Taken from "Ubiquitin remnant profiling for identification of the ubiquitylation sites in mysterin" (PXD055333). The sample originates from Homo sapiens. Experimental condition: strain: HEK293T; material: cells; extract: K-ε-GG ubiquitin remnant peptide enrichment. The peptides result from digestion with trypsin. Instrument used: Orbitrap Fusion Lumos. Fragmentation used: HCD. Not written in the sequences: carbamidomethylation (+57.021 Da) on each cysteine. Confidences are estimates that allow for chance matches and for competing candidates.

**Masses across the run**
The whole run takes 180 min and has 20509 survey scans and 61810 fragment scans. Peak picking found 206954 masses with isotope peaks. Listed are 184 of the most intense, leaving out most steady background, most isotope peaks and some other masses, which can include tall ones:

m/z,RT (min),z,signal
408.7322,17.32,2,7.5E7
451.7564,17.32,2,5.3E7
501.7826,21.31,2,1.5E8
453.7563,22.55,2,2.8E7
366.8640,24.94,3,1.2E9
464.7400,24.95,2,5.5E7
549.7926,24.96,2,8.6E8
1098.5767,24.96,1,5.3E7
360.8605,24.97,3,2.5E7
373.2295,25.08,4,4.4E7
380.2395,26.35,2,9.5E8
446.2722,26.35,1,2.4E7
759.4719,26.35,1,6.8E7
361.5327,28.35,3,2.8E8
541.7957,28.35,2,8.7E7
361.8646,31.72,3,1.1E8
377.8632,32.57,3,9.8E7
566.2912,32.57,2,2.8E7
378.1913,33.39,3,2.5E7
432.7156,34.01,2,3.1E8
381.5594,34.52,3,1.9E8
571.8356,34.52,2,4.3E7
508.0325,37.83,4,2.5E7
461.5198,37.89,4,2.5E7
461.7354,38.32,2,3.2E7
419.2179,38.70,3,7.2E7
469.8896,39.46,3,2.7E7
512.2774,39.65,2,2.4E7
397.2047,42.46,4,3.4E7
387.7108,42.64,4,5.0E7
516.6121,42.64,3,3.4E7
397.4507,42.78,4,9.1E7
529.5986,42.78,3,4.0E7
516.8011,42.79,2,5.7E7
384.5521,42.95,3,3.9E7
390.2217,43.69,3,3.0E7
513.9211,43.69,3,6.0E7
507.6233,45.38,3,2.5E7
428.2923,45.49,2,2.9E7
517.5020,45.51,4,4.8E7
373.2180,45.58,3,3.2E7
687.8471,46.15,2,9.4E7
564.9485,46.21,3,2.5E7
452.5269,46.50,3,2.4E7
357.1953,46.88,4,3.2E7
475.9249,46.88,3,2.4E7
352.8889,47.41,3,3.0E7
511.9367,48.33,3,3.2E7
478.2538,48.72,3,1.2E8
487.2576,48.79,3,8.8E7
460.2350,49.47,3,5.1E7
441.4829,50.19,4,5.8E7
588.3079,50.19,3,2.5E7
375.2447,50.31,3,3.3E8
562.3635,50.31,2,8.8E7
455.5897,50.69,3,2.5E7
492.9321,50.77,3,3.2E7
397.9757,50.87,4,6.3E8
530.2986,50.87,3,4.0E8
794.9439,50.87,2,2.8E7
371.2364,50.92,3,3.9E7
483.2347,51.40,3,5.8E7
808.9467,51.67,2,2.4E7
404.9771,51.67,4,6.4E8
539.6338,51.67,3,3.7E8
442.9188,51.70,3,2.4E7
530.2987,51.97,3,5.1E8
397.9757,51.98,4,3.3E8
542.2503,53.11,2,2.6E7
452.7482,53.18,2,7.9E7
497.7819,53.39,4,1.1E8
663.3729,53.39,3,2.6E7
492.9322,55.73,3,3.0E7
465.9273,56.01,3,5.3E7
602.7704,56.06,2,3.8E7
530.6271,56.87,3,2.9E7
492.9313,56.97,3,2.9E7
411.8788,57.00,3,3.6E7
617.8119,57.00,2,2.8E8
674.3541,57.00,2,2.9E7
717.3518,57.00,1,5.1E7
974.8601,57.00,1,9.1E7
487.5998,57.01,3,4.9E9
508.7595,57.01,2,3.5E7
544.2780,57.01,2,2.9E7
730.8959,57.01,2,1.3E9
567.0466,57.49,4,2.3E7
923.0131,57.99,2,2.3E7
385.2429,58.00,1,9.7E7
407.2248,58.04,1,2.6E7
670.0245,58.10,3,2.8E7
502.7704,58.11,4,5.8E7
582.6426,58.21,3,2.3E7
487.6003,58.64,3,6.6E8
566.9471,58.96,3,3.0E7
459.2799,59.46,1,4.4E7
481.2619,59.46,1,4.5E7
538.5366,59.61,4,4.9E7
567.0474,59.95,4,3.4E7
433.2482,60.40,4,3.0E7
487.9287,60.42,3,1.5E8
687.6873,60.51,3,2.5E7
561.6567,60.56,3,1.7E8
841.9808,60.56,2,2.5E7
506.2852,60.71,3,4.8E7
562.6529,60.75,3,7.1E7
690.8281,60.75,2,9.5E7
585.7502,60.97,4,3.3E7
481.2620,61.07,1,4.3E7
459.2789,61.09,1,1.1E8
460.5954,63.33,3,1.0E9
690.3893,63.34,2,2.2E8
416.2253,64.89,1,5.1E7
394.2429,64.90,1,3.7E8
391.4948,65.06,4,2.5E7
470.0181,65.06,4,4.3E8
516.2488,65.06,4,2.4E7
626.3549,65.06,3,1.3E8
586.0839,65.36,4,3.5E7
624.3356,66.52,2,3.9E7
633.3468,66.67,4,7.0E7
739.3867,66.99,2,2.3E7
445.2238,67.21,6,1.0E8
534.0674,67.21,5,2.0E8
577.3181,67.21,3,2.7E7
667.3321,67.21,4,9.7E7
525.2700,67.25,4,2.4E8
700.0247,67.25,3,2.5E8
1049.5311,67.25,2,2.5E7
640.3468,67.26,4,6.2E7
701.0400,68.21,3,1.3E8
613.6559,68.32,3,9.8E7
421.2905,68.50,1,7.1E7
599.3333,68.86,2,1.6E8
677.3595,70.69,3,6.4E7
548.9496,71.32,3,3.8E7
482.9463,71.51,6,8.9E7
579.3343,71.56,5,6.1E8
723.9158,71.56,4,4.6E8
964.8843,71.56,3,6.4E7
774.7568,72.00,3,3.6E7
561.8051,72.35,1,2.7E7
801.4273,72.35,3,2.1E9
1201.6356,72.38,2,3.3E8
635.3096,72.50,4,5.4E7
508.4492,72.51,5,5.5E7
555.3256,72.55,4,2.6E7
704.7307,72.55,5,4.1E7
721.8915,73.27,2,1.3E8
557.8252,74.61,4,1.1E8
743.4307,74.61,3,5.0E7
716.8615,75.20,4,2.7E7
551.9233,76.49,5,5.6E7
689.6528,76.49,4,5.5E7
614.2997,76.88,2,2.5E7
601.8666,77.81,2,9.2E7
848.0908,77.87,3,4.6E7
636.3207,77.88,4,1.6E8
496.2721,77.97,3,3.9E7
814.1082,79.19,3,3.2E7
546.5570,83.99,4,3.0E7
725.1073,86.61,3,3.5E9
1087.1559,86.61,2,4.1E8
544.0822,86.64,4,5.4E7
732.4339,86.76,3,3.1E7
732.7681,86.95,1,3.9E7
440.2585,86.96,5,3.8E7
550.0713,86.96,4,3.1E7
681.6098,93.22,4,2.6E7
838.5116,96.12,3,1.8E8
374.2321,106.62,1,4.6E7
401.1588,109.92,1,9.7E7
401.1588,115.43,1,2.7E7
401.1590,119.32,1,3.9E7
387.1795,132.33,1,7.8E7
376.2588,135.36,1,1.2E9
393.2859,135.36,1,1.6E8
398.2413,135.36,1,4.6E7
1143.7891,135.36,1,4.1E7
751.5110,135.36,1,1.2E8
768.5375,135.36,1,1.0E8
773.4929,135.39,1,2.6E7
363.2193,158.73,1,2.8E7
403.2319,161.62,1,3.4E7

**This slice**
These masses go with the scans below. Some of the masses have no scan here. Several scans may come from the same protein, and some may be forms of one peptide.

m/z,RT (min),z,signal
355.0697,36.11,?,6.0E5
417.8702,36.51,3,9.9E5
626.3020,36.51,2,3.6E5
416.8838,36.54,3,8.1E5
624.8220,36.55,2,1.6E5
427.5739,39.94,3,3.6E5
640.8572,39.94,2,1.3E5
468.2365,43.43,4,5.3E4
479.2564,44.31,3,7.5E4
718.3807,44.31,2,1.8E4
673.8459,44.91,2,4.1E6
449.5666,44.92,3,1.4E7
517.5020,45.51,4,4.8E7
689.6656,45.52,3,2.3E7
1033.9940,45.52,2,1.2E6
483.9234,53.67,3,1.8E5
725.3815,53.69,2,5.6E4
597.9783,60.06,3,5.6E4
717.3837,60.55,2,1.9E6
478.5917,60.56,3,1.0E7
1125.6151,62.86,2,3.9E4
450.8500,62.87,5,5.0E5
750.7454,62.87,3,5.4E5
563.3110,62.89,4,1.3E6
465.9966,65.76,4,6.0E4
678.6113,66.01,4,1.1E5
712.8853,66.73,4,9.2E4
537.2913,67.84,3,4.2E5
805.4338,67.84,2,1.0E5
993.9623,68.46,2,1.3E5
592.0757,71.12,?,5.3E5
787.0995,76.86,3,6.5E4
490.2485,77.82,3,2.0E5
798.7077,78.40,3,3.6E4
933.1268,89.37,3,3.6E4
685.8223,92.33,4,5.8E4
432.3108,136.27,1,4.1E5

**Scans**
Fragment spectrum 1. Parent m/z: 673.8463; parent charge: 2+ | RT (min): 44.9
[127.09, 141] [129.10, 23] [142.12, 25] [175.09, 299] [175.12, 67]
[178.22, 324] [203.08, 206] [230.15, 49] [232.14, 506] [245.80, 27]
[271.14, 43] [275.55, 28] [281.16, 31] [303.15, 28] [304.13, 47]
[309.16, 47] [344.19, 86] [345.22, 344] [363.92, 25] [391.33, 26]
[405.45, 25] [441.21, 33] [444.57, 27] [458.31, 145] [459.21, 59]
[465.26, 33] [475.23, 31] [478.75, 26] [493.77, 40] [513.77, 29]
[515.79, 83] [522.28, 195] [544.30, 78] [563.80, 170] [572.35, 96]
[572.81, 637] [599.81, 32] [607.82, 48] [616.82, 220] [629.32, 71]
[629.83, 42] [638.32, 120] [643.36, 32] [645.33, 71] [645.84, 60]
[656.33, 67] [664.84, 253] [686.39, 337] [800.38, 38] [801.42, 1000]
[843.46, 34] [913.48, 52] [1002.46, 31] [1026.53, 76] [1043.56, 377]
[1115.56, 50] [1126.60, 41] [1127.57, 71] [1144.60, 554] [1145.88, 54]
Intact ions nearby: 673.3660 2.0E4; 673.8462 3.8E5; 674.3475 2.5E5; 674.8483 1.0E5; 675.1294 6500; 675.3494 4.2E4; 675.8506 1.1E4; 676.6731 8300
Interpretation: AMTK[GG]DNNLLGR
Assignment confidence: 99%
From: Heat shock 70 kDa protein 1A (HSPA1A, P0DMV8) (or a close relative)
Fragment assignments:
* 175.09 = a2
* 175.12 = y1
* 203.08 = b2
* 232.14 = y2
* 304.13 = b3
* 344.19 = internal-TK[GG]
* 345.22 = y3
* 458.31 = y4
* 475.23 = internal-MTK[GG]
* 513.77 = y8-NH3^2
* 522.28 = y8^2
* 563.80 = y9-H2O^2
* 572.35 = y5
* 572.81 = y9^2
* 629.32 = y10-H2O^2
* 638.32 = y10^2
* 664.84 = p-H2O^2
* 686.39 = y6
* 801.42 = y7
* 1002.46 = b8
* 1026.53 = y8-NH3
* 1043.56 = y8
* 1115.56 = b9
* 1126.60 = y9-H2O
* 1127.57 = y9-NH3
* 1144.60 = y9

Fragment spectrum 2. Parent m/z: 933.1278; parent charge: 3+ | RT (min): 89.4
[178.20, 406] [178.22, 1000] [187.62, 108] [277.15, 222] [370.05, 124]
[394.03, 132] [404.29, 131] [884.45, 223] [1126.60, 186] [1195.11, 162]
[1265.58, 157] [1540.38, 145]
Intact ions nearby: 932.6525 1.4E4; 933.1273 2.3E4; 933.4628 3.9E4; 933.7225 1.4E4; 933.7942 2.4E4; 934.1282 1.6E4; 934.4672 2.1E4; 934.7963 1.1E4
Interpretation: IYVASVHQDLSDDDIK[GG]SVFEAFGK
Assignment confidence: 60%
From: Poly(U)-binding-splicing factor PUF60 (PUF60, Q9UHX1), if the peptide is right
Fragment assignments:
* 277.15 = b2
* 884.45 = y8
* 1126.60 = b10

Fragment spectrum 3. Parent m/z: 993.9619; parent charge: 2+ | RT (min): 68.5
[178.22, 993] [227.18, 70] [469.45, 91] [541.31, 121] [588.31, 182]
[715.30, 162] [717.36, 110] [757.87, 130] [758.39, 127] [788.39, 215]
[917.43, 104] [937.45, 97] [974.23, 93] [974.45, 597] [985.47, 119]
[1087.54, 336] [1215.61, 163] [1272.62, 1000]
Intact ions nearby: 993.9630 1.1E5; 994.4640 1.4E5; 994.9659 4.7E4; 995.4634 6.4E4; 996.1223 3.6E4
Interpretation: unidentified

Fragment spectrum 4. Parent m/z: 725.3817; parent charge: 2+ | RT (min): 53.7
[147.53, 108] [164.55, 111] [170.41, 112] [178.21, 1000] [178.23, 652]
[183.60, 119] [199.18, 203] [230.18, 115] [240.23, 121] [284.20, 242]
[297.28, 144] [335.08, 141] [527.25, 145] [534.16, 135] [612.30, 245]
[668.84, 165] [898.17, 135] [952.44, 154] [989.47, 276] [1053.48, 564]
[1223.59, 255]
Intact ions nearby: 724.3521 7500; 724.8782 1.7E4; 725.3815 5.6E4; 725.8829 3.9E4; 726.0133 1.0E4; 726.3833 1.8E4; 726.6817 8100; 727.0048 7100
Interpretation: LLGITK[GG]ECVM[Oxidation]R
Assignment confidence: 99%
From: Talin-1 (TLN1, Q9Y490)
Fragment assignments:
* 199.18 = a2
* 284.20 = b3
* 527.25 = y7^2
* 612.30 = y9^2
* 668.84 = y10^2
* 952.44 = y6
* 1053.48 = y7
* 1223.59 = y9

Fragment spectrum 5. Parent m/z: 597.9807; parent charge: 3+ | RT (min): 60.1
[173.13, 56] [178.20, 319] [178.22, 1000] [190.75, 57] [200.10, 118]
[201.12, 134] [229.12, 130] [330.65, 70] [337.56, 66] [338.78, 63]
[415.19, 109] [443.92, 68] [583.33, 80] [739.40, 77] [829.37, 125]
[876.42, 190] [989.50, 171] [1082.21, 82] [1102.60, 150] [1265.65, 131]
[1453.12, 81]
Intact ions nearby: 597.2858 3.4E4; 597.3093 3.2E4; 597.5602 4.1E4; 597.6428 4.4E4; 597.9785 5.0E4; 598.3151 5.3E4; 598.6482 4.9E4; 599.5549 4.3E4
Interpretation: VEAQVYILSK[GG]EEGGR
Assignment confidence: 90%
From: Elongation factor Tu, mitochondrial (TUFM, P49411)
Fragment assignments:
* 201.12 = a2
* 229.12 = b2
* 876.42 = y7
* 989.50 = y8
* 1102.60 = y9
* 1265.65 = y10

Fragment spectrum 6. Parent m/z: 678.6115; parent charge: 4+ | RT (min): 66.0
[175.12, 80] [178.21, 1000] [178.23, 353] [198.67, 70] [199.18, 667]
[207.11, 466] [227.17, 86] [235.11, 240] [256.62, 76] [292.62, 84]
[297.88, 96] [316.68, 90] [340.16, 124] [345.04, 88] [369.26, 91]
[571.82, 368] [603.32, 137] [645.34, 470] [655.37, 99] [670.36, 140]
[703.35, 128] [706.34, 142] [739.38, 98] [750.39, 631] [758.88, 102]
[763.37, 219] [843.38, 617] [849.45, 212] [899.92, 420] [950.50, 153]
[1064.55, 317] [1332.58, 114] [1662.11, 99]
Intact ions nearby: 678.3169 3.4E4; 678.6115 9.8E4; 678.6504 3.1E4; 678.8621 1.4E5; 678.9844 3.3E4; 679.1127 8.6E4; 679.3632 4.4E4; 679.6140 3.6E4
Interpretation: LIGDAAK[GG]NQVALNPQNTVFDAK[GG]R
Assignment confidence: 35%
From: Heat shock 70 kDa protein 1A (HSPA1A, P0DMV8), if the peptide is right
Fragment assignments:
* 175.12 = y1
* 199.18 = a2
* 227.17 = b2
* 340.16 = internal-NPQ
* 603.32 = y4
* 645.34 = y10^2
* 750.39 = y5
* 758.88 = y12^2
* 849.45 = y6
* 950.50 = y7
* 1064.55 = y8

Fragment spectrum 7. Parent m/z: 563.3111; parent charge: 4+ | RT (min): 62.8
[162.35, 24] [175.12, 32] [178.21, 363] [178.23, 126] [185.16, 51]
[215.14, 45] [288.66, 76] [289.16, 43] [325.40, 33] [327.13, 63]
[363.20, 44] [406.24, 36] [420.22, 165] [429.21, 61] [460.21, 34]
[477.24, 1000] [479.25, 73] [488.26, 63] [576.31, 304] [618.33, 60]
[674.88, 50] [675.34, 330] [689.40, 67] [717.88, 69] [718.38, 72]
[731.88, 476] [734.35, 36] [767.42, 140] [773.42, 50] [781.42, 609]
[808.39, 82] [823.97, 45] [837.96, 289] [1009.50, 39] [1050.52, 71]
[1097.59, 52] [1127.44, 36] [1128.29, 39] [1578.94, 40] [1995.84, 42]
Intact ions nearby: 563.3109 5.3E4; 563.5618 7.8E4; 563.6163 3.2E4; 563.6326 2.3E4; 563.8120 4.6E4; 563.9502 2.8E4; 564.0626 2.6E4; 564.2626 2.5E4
Interpretation: DAK[GG]LDKAQIHDLVLVGGSTR
Assignment confidence: 98%
From: Heat shock 70 kDa protein 1A (HSPA1A, P0DMV8)
Fragment assignments:
* 175.12 = y1
* 288.66 = y6^2
* 363.20 = y3
* 420.22 = y4
* 429.21 = b3
* 460.21 = y5-NH3
* 477.24 = y5
* 488.26 = b12^3
* 576.31 = y6
* 675.34 = b11^2
* 689.40 = y7
* 731.88 = b12^2
* 781.42 = b13^2
* 837.96 = b14^2
* 1097.59 = b9

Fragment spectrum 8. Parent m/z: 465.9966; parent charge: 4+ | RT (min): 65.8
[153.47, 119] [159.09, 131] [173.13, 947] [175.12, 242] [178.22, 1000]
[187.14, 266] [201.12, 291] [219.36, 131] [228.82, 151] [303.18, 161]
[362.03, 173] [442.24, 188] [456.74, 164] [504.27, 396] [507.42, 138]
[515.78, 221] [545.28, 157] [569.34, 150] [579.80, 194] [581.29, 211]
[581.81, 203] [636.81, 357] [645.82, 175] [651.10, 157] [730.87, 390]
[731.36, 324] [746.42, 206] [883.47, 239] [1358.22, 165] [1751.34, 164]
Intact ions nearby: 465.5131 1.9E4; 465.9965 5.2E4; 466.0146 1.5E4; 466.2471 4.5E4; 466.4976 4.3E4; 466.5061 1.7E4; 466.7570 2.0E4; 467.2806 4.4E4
Interpretation: TVVTGIEMFHK[GG]SLER
Assignment confidence: 99%
From: Elongation factor Tu, mitochondrial (TUFM, P49411)
Fragment assignments:
* 173.13 = a2
* 175.12 = y1
* 201.12 = b2
* 442.24 = y6^2
* 504.27 = y4
* 515.78 = y7^2
* 581.29 = y8^2
* 636.81 = y9-H2O^2
* 645.82 = y9^2
* 730.87 = y11^2
* 746.42 = y5
* 883.47 = y6

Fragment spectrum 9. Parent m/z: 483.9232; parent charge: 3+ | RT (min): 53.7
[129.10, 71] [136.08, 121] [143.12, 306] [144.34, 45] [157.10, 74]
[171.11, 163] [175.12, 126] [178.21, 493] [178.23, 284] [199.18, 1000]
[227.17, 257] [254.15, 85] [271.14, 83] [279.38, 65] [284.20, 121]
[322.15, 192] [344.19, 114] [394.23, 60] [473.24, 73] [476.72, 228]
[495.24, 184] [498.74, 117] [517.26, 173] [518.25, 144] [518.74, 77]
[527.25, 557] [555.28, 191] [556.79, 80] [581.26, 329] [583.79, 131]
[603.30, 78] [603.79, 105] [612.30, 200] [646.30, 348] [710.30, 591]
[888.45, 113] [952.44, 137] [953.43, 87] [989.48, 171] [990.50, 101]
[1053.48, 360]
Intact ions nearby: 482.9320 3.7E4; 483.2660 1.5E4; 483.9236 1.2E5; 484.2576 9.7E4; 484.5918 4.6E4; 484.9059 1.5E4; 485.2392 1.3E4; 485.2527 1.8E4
The same neutral mass as scan 4, in a different charge state and at about the same time. The peaks in common include scan 4's b3, y6, y7, y7^2 and y9^2.
Interpretation: LLGITK[GG]ECVM[Oxidation]R
Assignment confidence: 99%
From: Talin-1 (TLN1, Q9Y490)
Fragment assignments:
* 143.12 = internal-LG-CO
* 171.11 = internal-LG
* 175.12 = y1
* 199.18 = a2
* 227.17 = b2
* 284.20 = b3
* 322.15 = y2
* 344.19 = internal-TK[GG]
* 473.24 = internal-TK[GG]E
* 476.72 = y6^2
* 495.24 = y7-CH4SO^2
* 517.26 = y4-CH4SO
* 518.25 = y7-H2O^2
* 527.25 = y7^2
* 581.26 = y4
* 583.79 = y8^2
* 603.30 = y9-H2O^2
* 603.79 = y9-NH3^2
* 612.30 = y9^2
* 646.30 = y5-CH4SO
* 710.30 = y5
* 952.44 = y6
* 989.48 = y7-CH4SO
* 1053.48 = y7

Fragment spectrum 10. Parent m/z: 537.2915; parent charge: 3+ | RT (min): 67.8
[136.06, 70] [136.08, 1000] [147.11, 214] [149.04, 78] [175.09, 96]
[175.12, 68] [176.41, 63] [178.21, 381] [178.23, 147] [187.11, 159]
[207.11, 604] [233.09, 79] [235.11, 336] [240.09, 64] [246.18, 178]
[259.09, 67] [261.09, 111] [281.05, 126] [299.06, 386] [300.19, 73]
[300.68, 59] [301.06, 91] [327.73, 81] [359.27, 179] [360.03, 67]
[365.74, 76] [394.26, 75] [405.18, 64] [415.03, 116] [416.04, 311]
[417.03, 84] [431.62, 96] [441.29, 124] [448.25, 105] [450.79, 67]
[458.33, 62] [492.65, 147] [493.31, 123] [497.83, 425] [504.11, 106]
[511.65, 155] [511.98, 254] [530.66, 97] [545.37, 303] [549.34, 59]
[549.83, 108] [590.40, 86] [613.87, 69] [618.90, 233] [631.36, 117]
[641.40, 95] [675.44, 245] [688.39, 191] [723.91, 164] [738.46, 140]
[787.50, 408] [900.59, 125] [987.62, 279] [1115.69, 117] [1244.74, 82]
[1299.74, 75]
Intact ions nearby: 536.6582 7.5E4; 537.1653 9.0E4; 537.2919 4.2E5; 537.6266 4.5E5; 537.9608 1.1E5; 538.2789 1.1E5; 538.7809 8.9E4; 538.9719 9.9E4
Interpretation: YAMEQSIK[GG]SVLVK
Assignment confidence: 99%
From: Poly(U)-binding-splicing factor PUF60 (PUF60, Q9UHX1)
Fragment assignments:
* 136.08 = immonium Y
* 147.11 = y1
* 187.11 = internal-SV
* 207.11 = a2
* 233.09 = internal-ME-CO
* 235.11 = b2
* 246.18 = y2
* 261.09 = internal-ME
* 300.19 = internal-SVL
* 359.27 = y3
* 394.26 = y6^2
* 450.79 = y7^2
* 458.33 = y4
* 545.37 = y5
* 549.34 = y9-H2O^2
* 549.83 = y9-NH3^2
* 688.39 = y11^2
* 723.91 = y12^2
* 787.50 = y6
* 900.59 = y7
* 987.62 = y8
* 1115.69 = y9

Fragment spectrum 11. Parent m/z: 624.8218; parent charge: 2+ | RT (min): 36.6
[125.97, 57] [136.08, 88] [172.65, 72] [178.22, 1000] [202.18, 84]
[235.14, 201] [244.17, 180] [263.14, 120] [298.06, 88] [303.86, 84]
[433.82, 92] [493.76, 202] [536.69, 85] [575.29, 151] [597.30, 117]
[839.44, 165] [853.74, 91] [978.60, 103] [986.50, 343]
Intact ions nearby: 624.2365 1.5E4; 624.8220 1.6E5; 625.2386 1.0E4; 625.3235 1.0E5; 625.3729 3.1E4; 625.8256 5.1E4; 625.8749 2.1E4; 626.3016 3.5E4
Interpretation: VYFK[GG]DTHPK
Assignment confidence: 99%
From: NADH-cytochrome b5 reductase 3 (CYB5R3, P00387)
Fragment assignments:
* 136.08 = immonium Y
* 235.14 = a2
* 244.17 = y2
* 263.14 = b2
* 493.76 = y7^2
* 575.29 = y8^2
* 597.30 = y5
* 839.44 = y6
* 986.50 = y7

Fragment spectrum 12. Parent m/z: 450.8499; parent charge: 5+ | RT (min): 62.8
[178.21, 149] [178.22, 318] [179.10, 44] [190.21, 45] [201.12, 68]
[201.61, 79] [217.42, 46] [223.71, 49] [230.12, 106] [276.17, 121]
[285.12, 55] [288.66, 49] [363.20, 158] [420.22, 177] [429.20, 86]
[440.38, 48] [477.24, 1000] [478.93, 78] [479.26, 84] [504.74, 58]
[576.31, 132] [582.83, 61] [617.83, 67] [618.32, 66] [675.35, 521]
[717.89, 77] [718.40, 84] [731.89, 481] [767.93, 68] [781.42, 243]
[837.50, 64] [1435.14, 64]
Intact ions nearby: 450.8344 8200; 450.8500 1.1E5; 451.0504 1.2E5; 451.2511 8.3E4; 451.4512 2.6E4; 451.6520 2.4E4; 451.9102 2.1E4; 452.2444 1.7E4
Same neutral mass as scan 7, in a different charge state and at about the same time. Recurring here: that scan's b11^2, b12^2, b13^2, y3, y4, y5, y6 and y6^2.
Interpretation: DAK[GG]LDKAQIHDLVLVGGSTR
Assignment confidence: 85%
Could also be: DAKLDK[GG]AQIHDLVLVGGSTR, 15%
Localization is not certain.
From: Heat shock 70 kDa protein 1A (HSPA1A, P0DMV8)
Fragment assignments under the best match:
* 201.61 = y4-H2O^2
* 230.12 = y5-H2O^2
* 276.17 = y2
* 288.66 = y6^2
* 363.20 = y3
* 420.22 = y4
* 429.20 = b3
* 477.24 = y5
* 576.31 = y6
* 617.83 = b10^2
* 675.35 = b11^2
* 731.89 = b12^2
* 781.42 = b13^2

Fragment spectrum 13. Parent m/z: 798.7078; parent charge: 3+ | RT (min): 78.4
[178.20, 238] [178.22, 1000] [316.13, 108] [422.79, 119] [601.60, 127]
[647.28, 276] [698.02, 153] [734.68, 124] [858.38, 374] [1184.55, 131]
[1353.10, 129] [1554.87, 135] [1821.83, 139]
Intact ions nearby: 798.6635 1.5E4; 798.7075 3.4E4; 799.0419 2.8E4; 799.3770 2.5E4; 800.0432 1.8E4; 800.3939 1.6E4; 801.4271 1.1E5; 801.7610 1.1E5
Interpretation: EWIK[GG]ETFYPDIPNPENCK
Assignment confidence: 60%
From: Leukemia inhibitory factor receptor (LIFR, P42702), if the peptide is right
Fragment assignments:
* 316.13 = b2
* 647.28 = y5
* 858.38 = y7

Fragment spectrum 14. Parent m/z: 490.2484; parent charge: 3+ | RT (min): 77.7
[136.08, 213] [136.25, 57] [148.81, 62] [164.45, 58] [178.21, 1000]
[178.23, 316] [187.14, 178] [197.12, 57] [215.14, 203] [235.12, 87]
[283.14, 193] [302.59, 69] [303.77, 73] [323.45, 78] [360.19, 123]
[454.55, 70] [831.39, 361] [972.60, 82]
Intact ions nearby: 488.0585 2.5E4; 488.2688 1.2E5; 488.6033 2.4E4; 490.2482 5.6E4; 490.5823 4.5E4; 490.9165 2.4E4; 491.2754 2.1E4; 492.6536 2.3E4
Interpretation: no confident match

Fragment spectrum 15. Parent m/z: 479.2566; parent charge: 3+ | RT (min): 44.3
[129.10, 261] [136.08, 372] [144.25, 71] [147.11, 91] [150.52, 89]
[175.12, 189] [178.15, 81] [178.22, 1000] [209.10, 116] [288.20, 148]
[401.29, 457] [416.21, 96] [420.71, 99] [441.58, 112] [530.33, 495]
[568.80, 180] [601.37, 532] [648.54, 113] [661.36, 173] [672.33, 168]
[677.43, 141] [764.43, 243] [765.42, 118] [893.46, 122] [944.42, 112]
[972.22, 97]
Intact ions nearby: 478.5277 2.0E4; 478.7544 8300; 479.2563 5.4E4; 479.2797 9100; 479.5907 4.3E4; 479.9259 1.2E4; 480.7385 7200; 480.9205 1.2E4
Interpretation: GK[GG]DKEYAEIIR
Assignment confidence: 90%
Could also be: GKDK[GG]EYAEIIR, 10%
Localization is not certain.
From: Ubiquitin-conjugating enzyme E2 R2 (UBE2R2, Q712K3)
Fragment assignments under the best match:
* 136.08 = immonium Y
* 175.12 = y1
* 288.20 = y2
* 401.29 = y3
* 530.33 = y4
* 568.80 = y9^2
* 601.37 = y5
* 672.33 = b5
* 764.43 = y6
* 893.46 = y7

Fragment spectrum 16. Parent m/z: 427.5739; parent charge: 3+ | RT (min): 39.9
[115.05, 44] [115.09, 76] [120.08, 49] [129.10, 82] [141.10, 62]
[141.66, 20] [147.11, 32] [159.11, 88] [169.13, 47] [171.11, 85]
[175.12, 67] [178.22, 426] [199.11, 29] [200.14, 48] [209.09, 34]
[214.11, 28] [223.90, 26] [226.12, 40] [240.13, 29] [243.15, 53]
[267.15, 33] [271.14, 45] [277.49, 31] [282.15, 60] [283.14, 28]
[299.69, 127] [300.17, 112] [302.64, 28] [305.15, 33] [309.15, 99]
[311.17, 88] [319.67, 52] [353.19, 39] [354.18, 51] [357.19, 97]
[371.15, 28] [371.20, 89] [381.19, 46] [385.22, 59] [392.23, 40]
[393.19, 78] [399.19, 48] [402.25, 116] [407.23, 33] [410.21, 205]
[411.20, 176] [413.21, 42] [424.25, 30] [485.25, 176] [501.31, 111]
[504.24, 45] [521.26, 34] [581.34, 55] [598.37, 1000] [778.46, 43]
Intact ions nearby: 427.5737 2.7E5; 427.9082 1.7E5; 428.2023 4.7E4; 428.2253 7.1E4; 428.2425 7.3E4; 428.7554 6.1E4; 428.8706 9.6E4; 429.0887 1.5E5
Interpretation: NK[GG]QPTPVNIR
Assignment confidence: 99%
From: Chromatin target of PRMT1 protein (CHTOP, Q9Y3Y2)
Fragment assignments:
* 175.12 = y1
* 283.14 = b4-NH3^2
* 299.69 = y5^2
* 311.17 = internal-PVN
* 357.19 = b2
* 385.22 = y3-NH3
* 402.25 = y3
* 424.25 = internal-PVNI
* 485.25 = b3
* 501.31 = y4
* 581.34 = y5-NH3
* 598.37 = y5
* 778.46 = y7-H2O

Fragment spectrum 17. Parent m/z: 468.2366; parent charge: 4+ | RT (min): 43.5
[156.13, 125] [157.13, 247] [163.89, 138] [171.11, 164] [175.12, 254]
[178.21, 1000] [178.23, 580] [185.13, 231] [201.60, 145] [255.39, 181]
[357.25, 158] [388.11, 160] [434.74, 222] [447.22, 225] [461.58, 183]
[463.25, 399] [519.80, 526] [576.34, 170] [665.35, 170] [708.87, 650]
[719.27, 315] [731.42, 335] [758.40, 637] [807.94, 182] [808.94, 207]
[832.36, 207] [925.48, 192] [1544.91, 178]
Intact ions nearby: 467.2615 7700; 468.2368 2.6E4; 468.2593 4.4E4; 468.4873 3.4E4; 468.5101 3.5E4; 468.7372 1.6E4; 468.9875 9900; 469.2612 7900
Interpretation: KGDECELLGHSK[GG]NIR
Assignment confidence: 90%
From: Elongation factor Tu, mitochondrial (TUFM, P49411)
Fragment assignments:
* 175.12 = y1
* 434.74 = y6^2
* 463.25 = y7^2
* 519.80 = y8^2
* 576.34 = y9^2
* 719.27 = b6
* 731.42 = y5
* 832.36 = b7

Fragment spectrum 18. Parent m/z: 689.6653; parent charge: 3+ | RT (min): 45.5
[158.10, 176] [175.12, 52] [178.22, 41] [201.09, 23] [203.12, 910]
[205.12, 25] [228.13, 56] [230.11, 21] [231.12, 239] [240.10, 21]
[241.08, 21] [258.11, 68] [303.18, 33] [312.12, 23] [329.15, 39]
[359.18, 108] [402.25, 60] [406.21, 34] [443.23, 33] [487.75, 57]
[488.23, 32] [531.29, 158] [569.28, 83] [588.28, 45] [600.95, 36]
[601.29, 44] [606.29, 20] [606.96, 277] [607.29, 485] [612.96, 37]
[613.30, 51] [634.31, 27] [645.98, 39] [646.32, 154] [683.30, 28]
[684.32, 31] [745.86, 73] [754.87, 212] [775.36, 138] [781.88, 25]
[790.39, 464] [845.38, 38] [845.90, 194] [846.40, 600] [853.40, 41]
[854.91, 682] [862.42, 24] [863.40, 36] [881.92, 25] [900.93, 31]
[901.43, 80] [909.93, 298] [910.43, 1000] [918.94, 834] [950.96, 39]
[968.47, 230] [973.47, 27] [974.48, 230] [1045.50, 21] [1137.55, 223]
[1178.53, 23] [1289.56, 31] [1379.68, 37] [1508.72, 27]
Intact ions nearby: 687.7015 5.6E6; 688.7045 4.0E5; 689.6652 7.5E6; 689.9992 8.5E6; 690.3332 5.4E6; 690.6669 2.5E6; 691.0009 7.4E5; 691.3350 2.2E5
Interpretation: MVQEAEK[GG]YKAEDEVQR
Assignment confidence: 99%
From: Heat shock 70 kDa protein 1A (HSPA1A, P0DMV8)
Fragment assignments:
* 175.12 = y1
* 201.09 = internal-EA
* 203.12 = a2
* 228.13 = internal-VQ
* 230.11 = internal-QE-CO
* 231.12 = b2
* 240.10 = internal-QE-H2O
* 258.11 = internal-QE
* 303.18 = y2
* 329.15 = internal-QEA
* 359.18 = b3
* 402.25 = y3
* 406.21 = internal-K[GG]Y
* 443.23 = internal-AEK[GG]
* 487.75 = y8^2
* 531.29 = y4
* 569.28 = y9^2
* 606.29 = internal-AEK[GG]Y
* 612.96 = y14^3
* 613.30 = y14^3 isotope
* 645.98 = y15^3
* 646.32 = y5
* 745.86 = y11-H2O^2
* 754.87 = y11^2
* 775.36 = y6
* 781.88 = y12-NH3^2
* 790.39 = y12^2
* 845.90 = y13-H2O^2
* 846.40 = y7
* 854.91 = y13^2
* 909.93 = y14-H2O^2
* 910.43 = y14-NH3^2
* 918.94 = y14^2
* 968.47 = y15^2
* 974.48 = y8
* 1137.55 = y9
* 1379.68 = y10
* 1508.72 = y11

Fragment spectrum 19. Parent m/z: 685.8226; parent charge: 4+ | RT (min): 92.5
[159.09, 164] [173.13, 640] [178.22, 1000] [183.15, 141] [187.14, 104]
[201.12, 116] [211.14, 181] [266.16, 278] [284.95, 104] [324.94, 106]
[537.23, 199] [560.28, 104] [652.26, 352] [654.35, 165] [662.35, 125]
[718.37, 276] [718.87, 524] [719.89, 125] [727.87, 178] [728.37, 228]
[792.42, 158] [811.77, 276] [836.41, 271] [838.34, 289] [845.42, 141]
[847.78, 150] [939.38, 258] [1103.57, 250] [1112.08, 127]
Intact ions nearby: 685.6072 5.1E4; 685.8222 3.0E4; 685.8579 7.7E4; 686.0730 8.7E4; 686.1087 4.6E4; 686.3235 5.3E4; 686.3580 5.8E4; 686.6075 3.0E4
Interpretation: HKPFVSHFM[Oxidation]PVMFSLTWDMACR
Assignment confidence: 60%
Could also be: HKPFVSHFMPVM[Oxidation]FSLTWDMACR, 30%
Localization is not certain.
From: Elongation factor Tu, mitochondrial (TUFM, P49411)
Fragment assignments under the best match:
* 159.09 = immonium W
* 266.16 = b2
* 537.23 = y4
* 652.26 = y5
* 662.35 = b11^2
* 727.87 = b12^2
* 728.37 = b12^2 isotope
* 836.41 = b14-NH3^2
* 838.34 = y6
* 939.38 = y7

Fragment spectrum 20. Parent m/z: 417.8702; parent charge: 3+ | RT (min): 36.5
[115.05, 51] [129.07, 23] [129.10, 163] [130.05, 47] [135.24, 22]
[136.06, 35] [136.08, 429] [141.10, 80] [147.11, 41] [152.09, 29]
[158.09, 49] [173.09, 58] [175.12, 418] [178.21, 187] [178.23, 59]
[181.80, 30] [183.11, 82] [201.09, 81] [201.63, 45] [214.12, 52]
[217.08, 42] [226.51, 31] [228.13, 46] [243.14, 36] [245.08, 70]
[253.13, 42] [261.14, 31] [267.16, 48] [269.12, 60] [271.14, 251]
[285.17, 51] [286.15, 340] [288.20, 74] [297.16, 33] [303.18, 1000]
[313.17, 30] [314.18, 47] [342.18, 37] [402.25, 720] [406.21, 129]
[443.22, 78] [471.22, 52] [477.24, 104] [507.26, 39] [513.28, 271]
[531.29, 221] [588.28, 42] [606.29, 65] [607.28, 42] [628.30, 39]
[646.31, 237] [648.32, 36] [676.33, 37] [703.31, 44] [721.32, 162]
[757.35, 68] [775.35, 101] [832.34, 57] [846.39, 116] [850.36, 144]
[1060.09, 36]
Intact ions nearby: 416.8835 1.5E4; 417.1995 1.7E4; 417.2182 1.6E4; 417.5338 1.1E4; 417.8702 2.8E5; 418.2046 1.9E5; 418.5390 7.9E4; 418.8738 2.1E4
Against scan 18, this peptide measures about 815.39 Da lighter. Recurring here: that scan's y1, y2, y3, y4, y5, y6 and y7.
Interpretation: YK[GG]AEDEVQR
Assignment confidence: 95%
From: Heat shock 70 kDa protein 1A (HSPA1A, P0DMV8) (or a close relative)
Fragment assignments:
* 136.08 = immonium Y
* 152.09 = y2^2
* 158.09 = y1-NH3
* 173.09 = internal-AE-CO
* 175.12 = y1
* 201.09 = internal-AE
* 201.63 = y3^2
* 217.08 = internal-ED-CO
* 228.13 = internal-VQ
* 245.08 = internal-ED
* 285.17 = y2-H2O
* 286.15 = y2-NH3
* 303.18 = y2
* 314.18 = internal-K[GG]A
* 402.25 = y3
* 406.21 = b2
* 443.22 = internal-K[GG]AE
* 477.24 = b3
* 513.28 = y4-H2O
* 531.29 = y4
* 588.28 = b4-H2O
* 606.29 = b4
* 628.30 = y5-H2O
* 646.31 = y5
* 703.31 = b5-H2O
* 721.32 = b5
* 757.35 = y6-H2O
* 775.35 = y6
* 832.34 = b6-H2O
* 846.39 = y7
* 850.36 = b6

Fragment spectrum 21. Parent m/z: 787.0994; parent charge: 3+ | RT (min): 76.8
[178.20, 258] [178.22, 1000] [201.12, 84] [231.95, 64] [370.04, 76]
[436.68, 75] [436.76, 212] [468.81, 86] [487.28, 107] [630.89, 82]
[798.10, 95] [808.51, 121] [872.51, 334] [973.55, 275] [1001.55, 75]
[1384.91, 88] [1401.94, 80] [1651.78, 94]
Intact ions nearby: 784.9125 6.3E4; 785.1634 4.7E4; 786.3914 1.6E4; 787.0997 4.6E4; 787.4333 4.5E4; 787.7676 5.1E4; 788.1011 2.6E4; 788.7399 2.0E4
Interpretation: TVK[GG]SVGMIAGGTGITPM[Oxidation]LQVIR
Assignment confidence: 60%
From: NADH-cytochrome b5 reductase 3 (CYB5R3, P00387), if the peptide is right
Fragment assignments:
* 201.12 = b2
* 436.76 = y7^2
* 487.28 = y8^2
* 808.51 = y7-CH4SO
* 872.51 = y7
* 973.55 = y8
* 1001.55 = b9

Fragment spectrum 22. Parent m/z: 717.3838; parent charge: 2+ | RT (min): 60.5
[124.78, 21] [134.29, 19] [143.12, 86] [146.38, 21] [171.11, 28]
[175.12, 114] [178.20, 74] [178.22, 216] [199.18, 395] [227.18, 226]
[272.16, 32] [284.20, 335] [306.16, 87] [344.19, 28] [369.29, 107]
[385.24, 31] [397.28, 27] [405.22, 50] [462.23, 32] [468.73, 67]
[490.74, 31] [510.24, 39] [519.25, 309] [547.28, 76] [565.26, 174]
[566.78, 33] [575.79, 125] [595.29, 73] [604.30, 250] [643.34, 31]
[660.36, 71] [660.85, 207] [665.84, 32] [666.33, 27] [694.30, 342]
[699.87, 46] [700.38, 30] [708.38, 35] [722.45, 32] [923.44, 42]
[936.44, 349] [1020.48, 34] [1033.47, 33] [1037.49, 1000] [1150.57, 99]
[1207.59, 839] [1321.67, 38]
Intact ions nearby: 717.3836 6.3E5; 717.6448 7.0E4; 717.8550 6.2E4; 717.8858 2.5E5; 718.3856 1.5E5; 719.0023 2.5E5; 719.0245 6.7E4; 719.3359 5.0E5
Compared with scan 9, this peptide measures about 15.99 Da lighter. Recurring here: scan 9's b2, b3 and y1. Moved by the same mass, divided by the ion's charge: that scan's y2 to 306.16, y4 to 565.26, y5 to 694.30, y6 to 936.44, y6^2 to 468.73.
Interpretation: LLGITK[GG]ECVMR
Assignment confidence: 99%
From: Talin-1 (TLN1, Q9Y490)
Fragment assignments:
* 143.12 = internal-LG-CO
* 171.11 = internal-LG
* 175.12 = y1
* 199.18 = a2
* 227.18 = b2
* 272.16 = internal-GIT
* 284.20 = b3
* 306.16 = y2
* 344.19 = internal-TK[GG]
* 369.29 = a4
* 397.28 = b4
* 405.22 = y3
* 468.73 = y6^2
* 510.24 = y7-H2O^2
* 519.25 = y7^2
* 565.26 = y4
* 566.78 = y8-H2O^2
* 575.79 = y8^2
* 595.29 = y9-H2O^2
* 604.30 = y9^2
* 694.30 = y5
* 708.38 = p-H2O^2
* 936.44 = y6
* 1037.49 = y7
* 1150.57 = y8
* 1207.59 = y9

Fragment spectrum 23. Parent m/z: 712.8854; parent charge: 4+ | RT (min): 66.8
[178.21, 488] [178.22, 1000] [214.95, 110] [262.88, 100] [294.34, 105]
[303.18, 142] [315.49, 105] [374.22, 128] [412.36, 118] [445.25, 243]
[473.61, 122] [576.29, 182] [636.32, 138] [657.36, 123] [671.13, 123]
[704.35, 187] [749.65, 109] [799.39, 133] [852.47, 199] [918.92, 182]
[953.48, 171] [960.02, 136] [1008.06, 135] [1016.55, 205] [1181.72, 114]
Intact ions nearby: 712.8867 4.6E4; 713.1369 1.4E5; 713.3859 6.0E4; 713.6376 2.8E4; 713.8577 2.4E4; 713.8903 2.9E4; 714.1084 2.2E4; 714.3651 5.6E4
Interpretation: SVLVK[GG]QTIAHQQQQLTNLQMAAQR
Assignment confidence: 90%
From: a variant or close relative of Poly(U)-binding-splicing factor PUF60 (PUF60, Q9UHX1)
Fragment assignments:
* 303.18 = y2
* 374.22 = y3
* 445.25 = y4
* 576.29 = y5
* 704.35 = y6
* 852.47 = b14^2
* 1016.55 = b17^2

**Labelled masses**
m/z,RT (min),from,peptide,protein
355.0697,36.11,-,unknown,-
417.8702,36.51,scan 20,YK[GG]AEDEVQR,HSPA1A (or a close relative)
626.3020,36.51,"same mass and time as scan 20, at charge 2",YK[GG]AEDEVQR,HSPA1A (or a close relative)
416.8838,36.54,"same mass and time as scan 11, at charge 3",VYFK[GG]DTHPK,CYB5R3
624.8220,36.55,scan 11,VYFK[GG]DTHPK,CYB5R3
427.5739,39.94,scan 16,NK[GG]QPTPVNIR,CHTOP
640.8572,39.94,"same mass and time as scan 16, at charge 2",NK[GG]QPTPVNIR,CHTOP
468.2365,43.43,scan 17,KGDECELLGHSK[GG]NIR,TUFM
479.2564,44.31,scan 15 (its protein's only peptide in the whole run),GK[GG]DKEYAEIIR (site uncertain),UBE2R2 (rests on one peptide)
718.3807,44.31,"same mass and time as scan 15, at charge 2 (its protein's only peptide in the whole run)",GK[GG]DKEYAEIIR (site uncertain),UBE2R2 (rests on one peptide)
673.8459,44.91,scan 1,AMTK[GG]DNNLLGR,HSPA1A (or a close relative)
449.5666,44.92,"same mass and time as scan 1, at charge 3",AMTK[GG]DNNLLGR,HSPA1A (or a close relative)
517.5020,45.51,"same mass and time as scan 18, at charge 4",MVQEAEK[GG]YKAEDEVQR,HSPA1A
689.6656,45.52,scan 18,MVQEAEK[GG]YKAEDEVQR,HSPA1A
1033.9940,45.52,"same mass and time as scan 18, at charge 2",MVQEAEK[GG]YKAEDEVQR,HSPA1A
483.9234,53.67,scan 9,LLGITK[GG]ECVM[Oxidation]R,TLN1
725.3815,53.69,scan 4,LLGITK[GG]ECVM[Oxidation]R,TLN1
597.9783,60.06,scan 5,VEAQVYILSK[GG]EEGGR,TUFM
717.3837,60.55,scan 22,LLGITK[GG]ECVMR,TLN1
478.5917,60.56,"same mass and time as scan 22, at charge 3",LLGITK[GG]ECVMR,TLN1
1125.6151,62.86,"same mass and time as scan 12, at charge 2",DAK[GG]LDKAQIHDLVLVGGSTR (site uncertain),HSPA1A
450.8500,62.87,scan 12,DAK[GG]LDKAQIHDLVLVGGSTR (site uncertain),HSPA1A
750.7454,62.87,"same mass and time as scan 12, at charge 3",DAK[GG]LDKAQIHDLVLVGGSTR (site uncertain),HSPA1A
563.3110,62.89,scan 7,DAK[GG]LDKAQIHDLVLVGGSTR,HSPA1A
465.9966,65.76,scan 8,TVVTGIEMFHK[GG]SLER,TUFM
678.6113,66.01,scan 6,LIGDAAK[GG]NQVALNPQNTVFDAK[GG]R (only a guess),"HSPA1A, if the peptide is right"
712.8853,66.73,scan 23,SVLVK[GG]QTIAHQQQQLTNLQMAAQR,a variant or close relative of PUF60
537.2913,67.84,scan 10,YAMEQSIK[GG]SVLVK,PUF60
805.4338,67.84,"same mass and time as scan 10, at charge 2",YAMEQSIK[GG]SVLVK,PUF60
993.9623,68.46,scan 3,unknown,-
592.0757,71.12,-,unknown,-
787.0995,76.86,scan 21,TVK[GG]SVGMIAGGTGITPM[Oxidation]LQVIR (uncertain),"CYB5R3, if the peptide is right"
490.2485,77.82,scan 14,unknown,-
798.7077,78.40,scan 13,EWIK[GG]ETFYPDIPNPENCK (uncertain),"LIFR, if the peptide is right"
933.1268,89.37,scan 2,IYVASVHQDLSDDDIK[GG]SVFEAFGK (uncertain),"PUF60, if the peptide is right"
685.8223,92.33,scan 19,HKPFVSHFM[Oxidation]PVMFSLTWDMACR (site uncertain),TUFM
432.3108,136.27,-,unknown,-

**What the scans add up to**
- Scans 1, 7, 12, 18 and 20: 4 peptides of Heat shock 70 kDa protein 1A (HSPA1A, P0DMV8). These scans cover residues 323-342, 448-458 and 518-533 of its 641 residues. 2 of the peptides could also come from a close relative. Scan 6 may belong here too.
- Scans 5, 8, 17 and 19: 4 peptides of Elongation factor Tu, mitochondrial (TUFM, P49411). These scans cover residues 289-318 and 355-391 of its 455 residues.
- Scans 10 and 23: 2 peptides of Poly(U)-binding-splicing factor PUF60 (PUF60, Q9UHX1) or of its close relatives. Scan 2 may belong here too.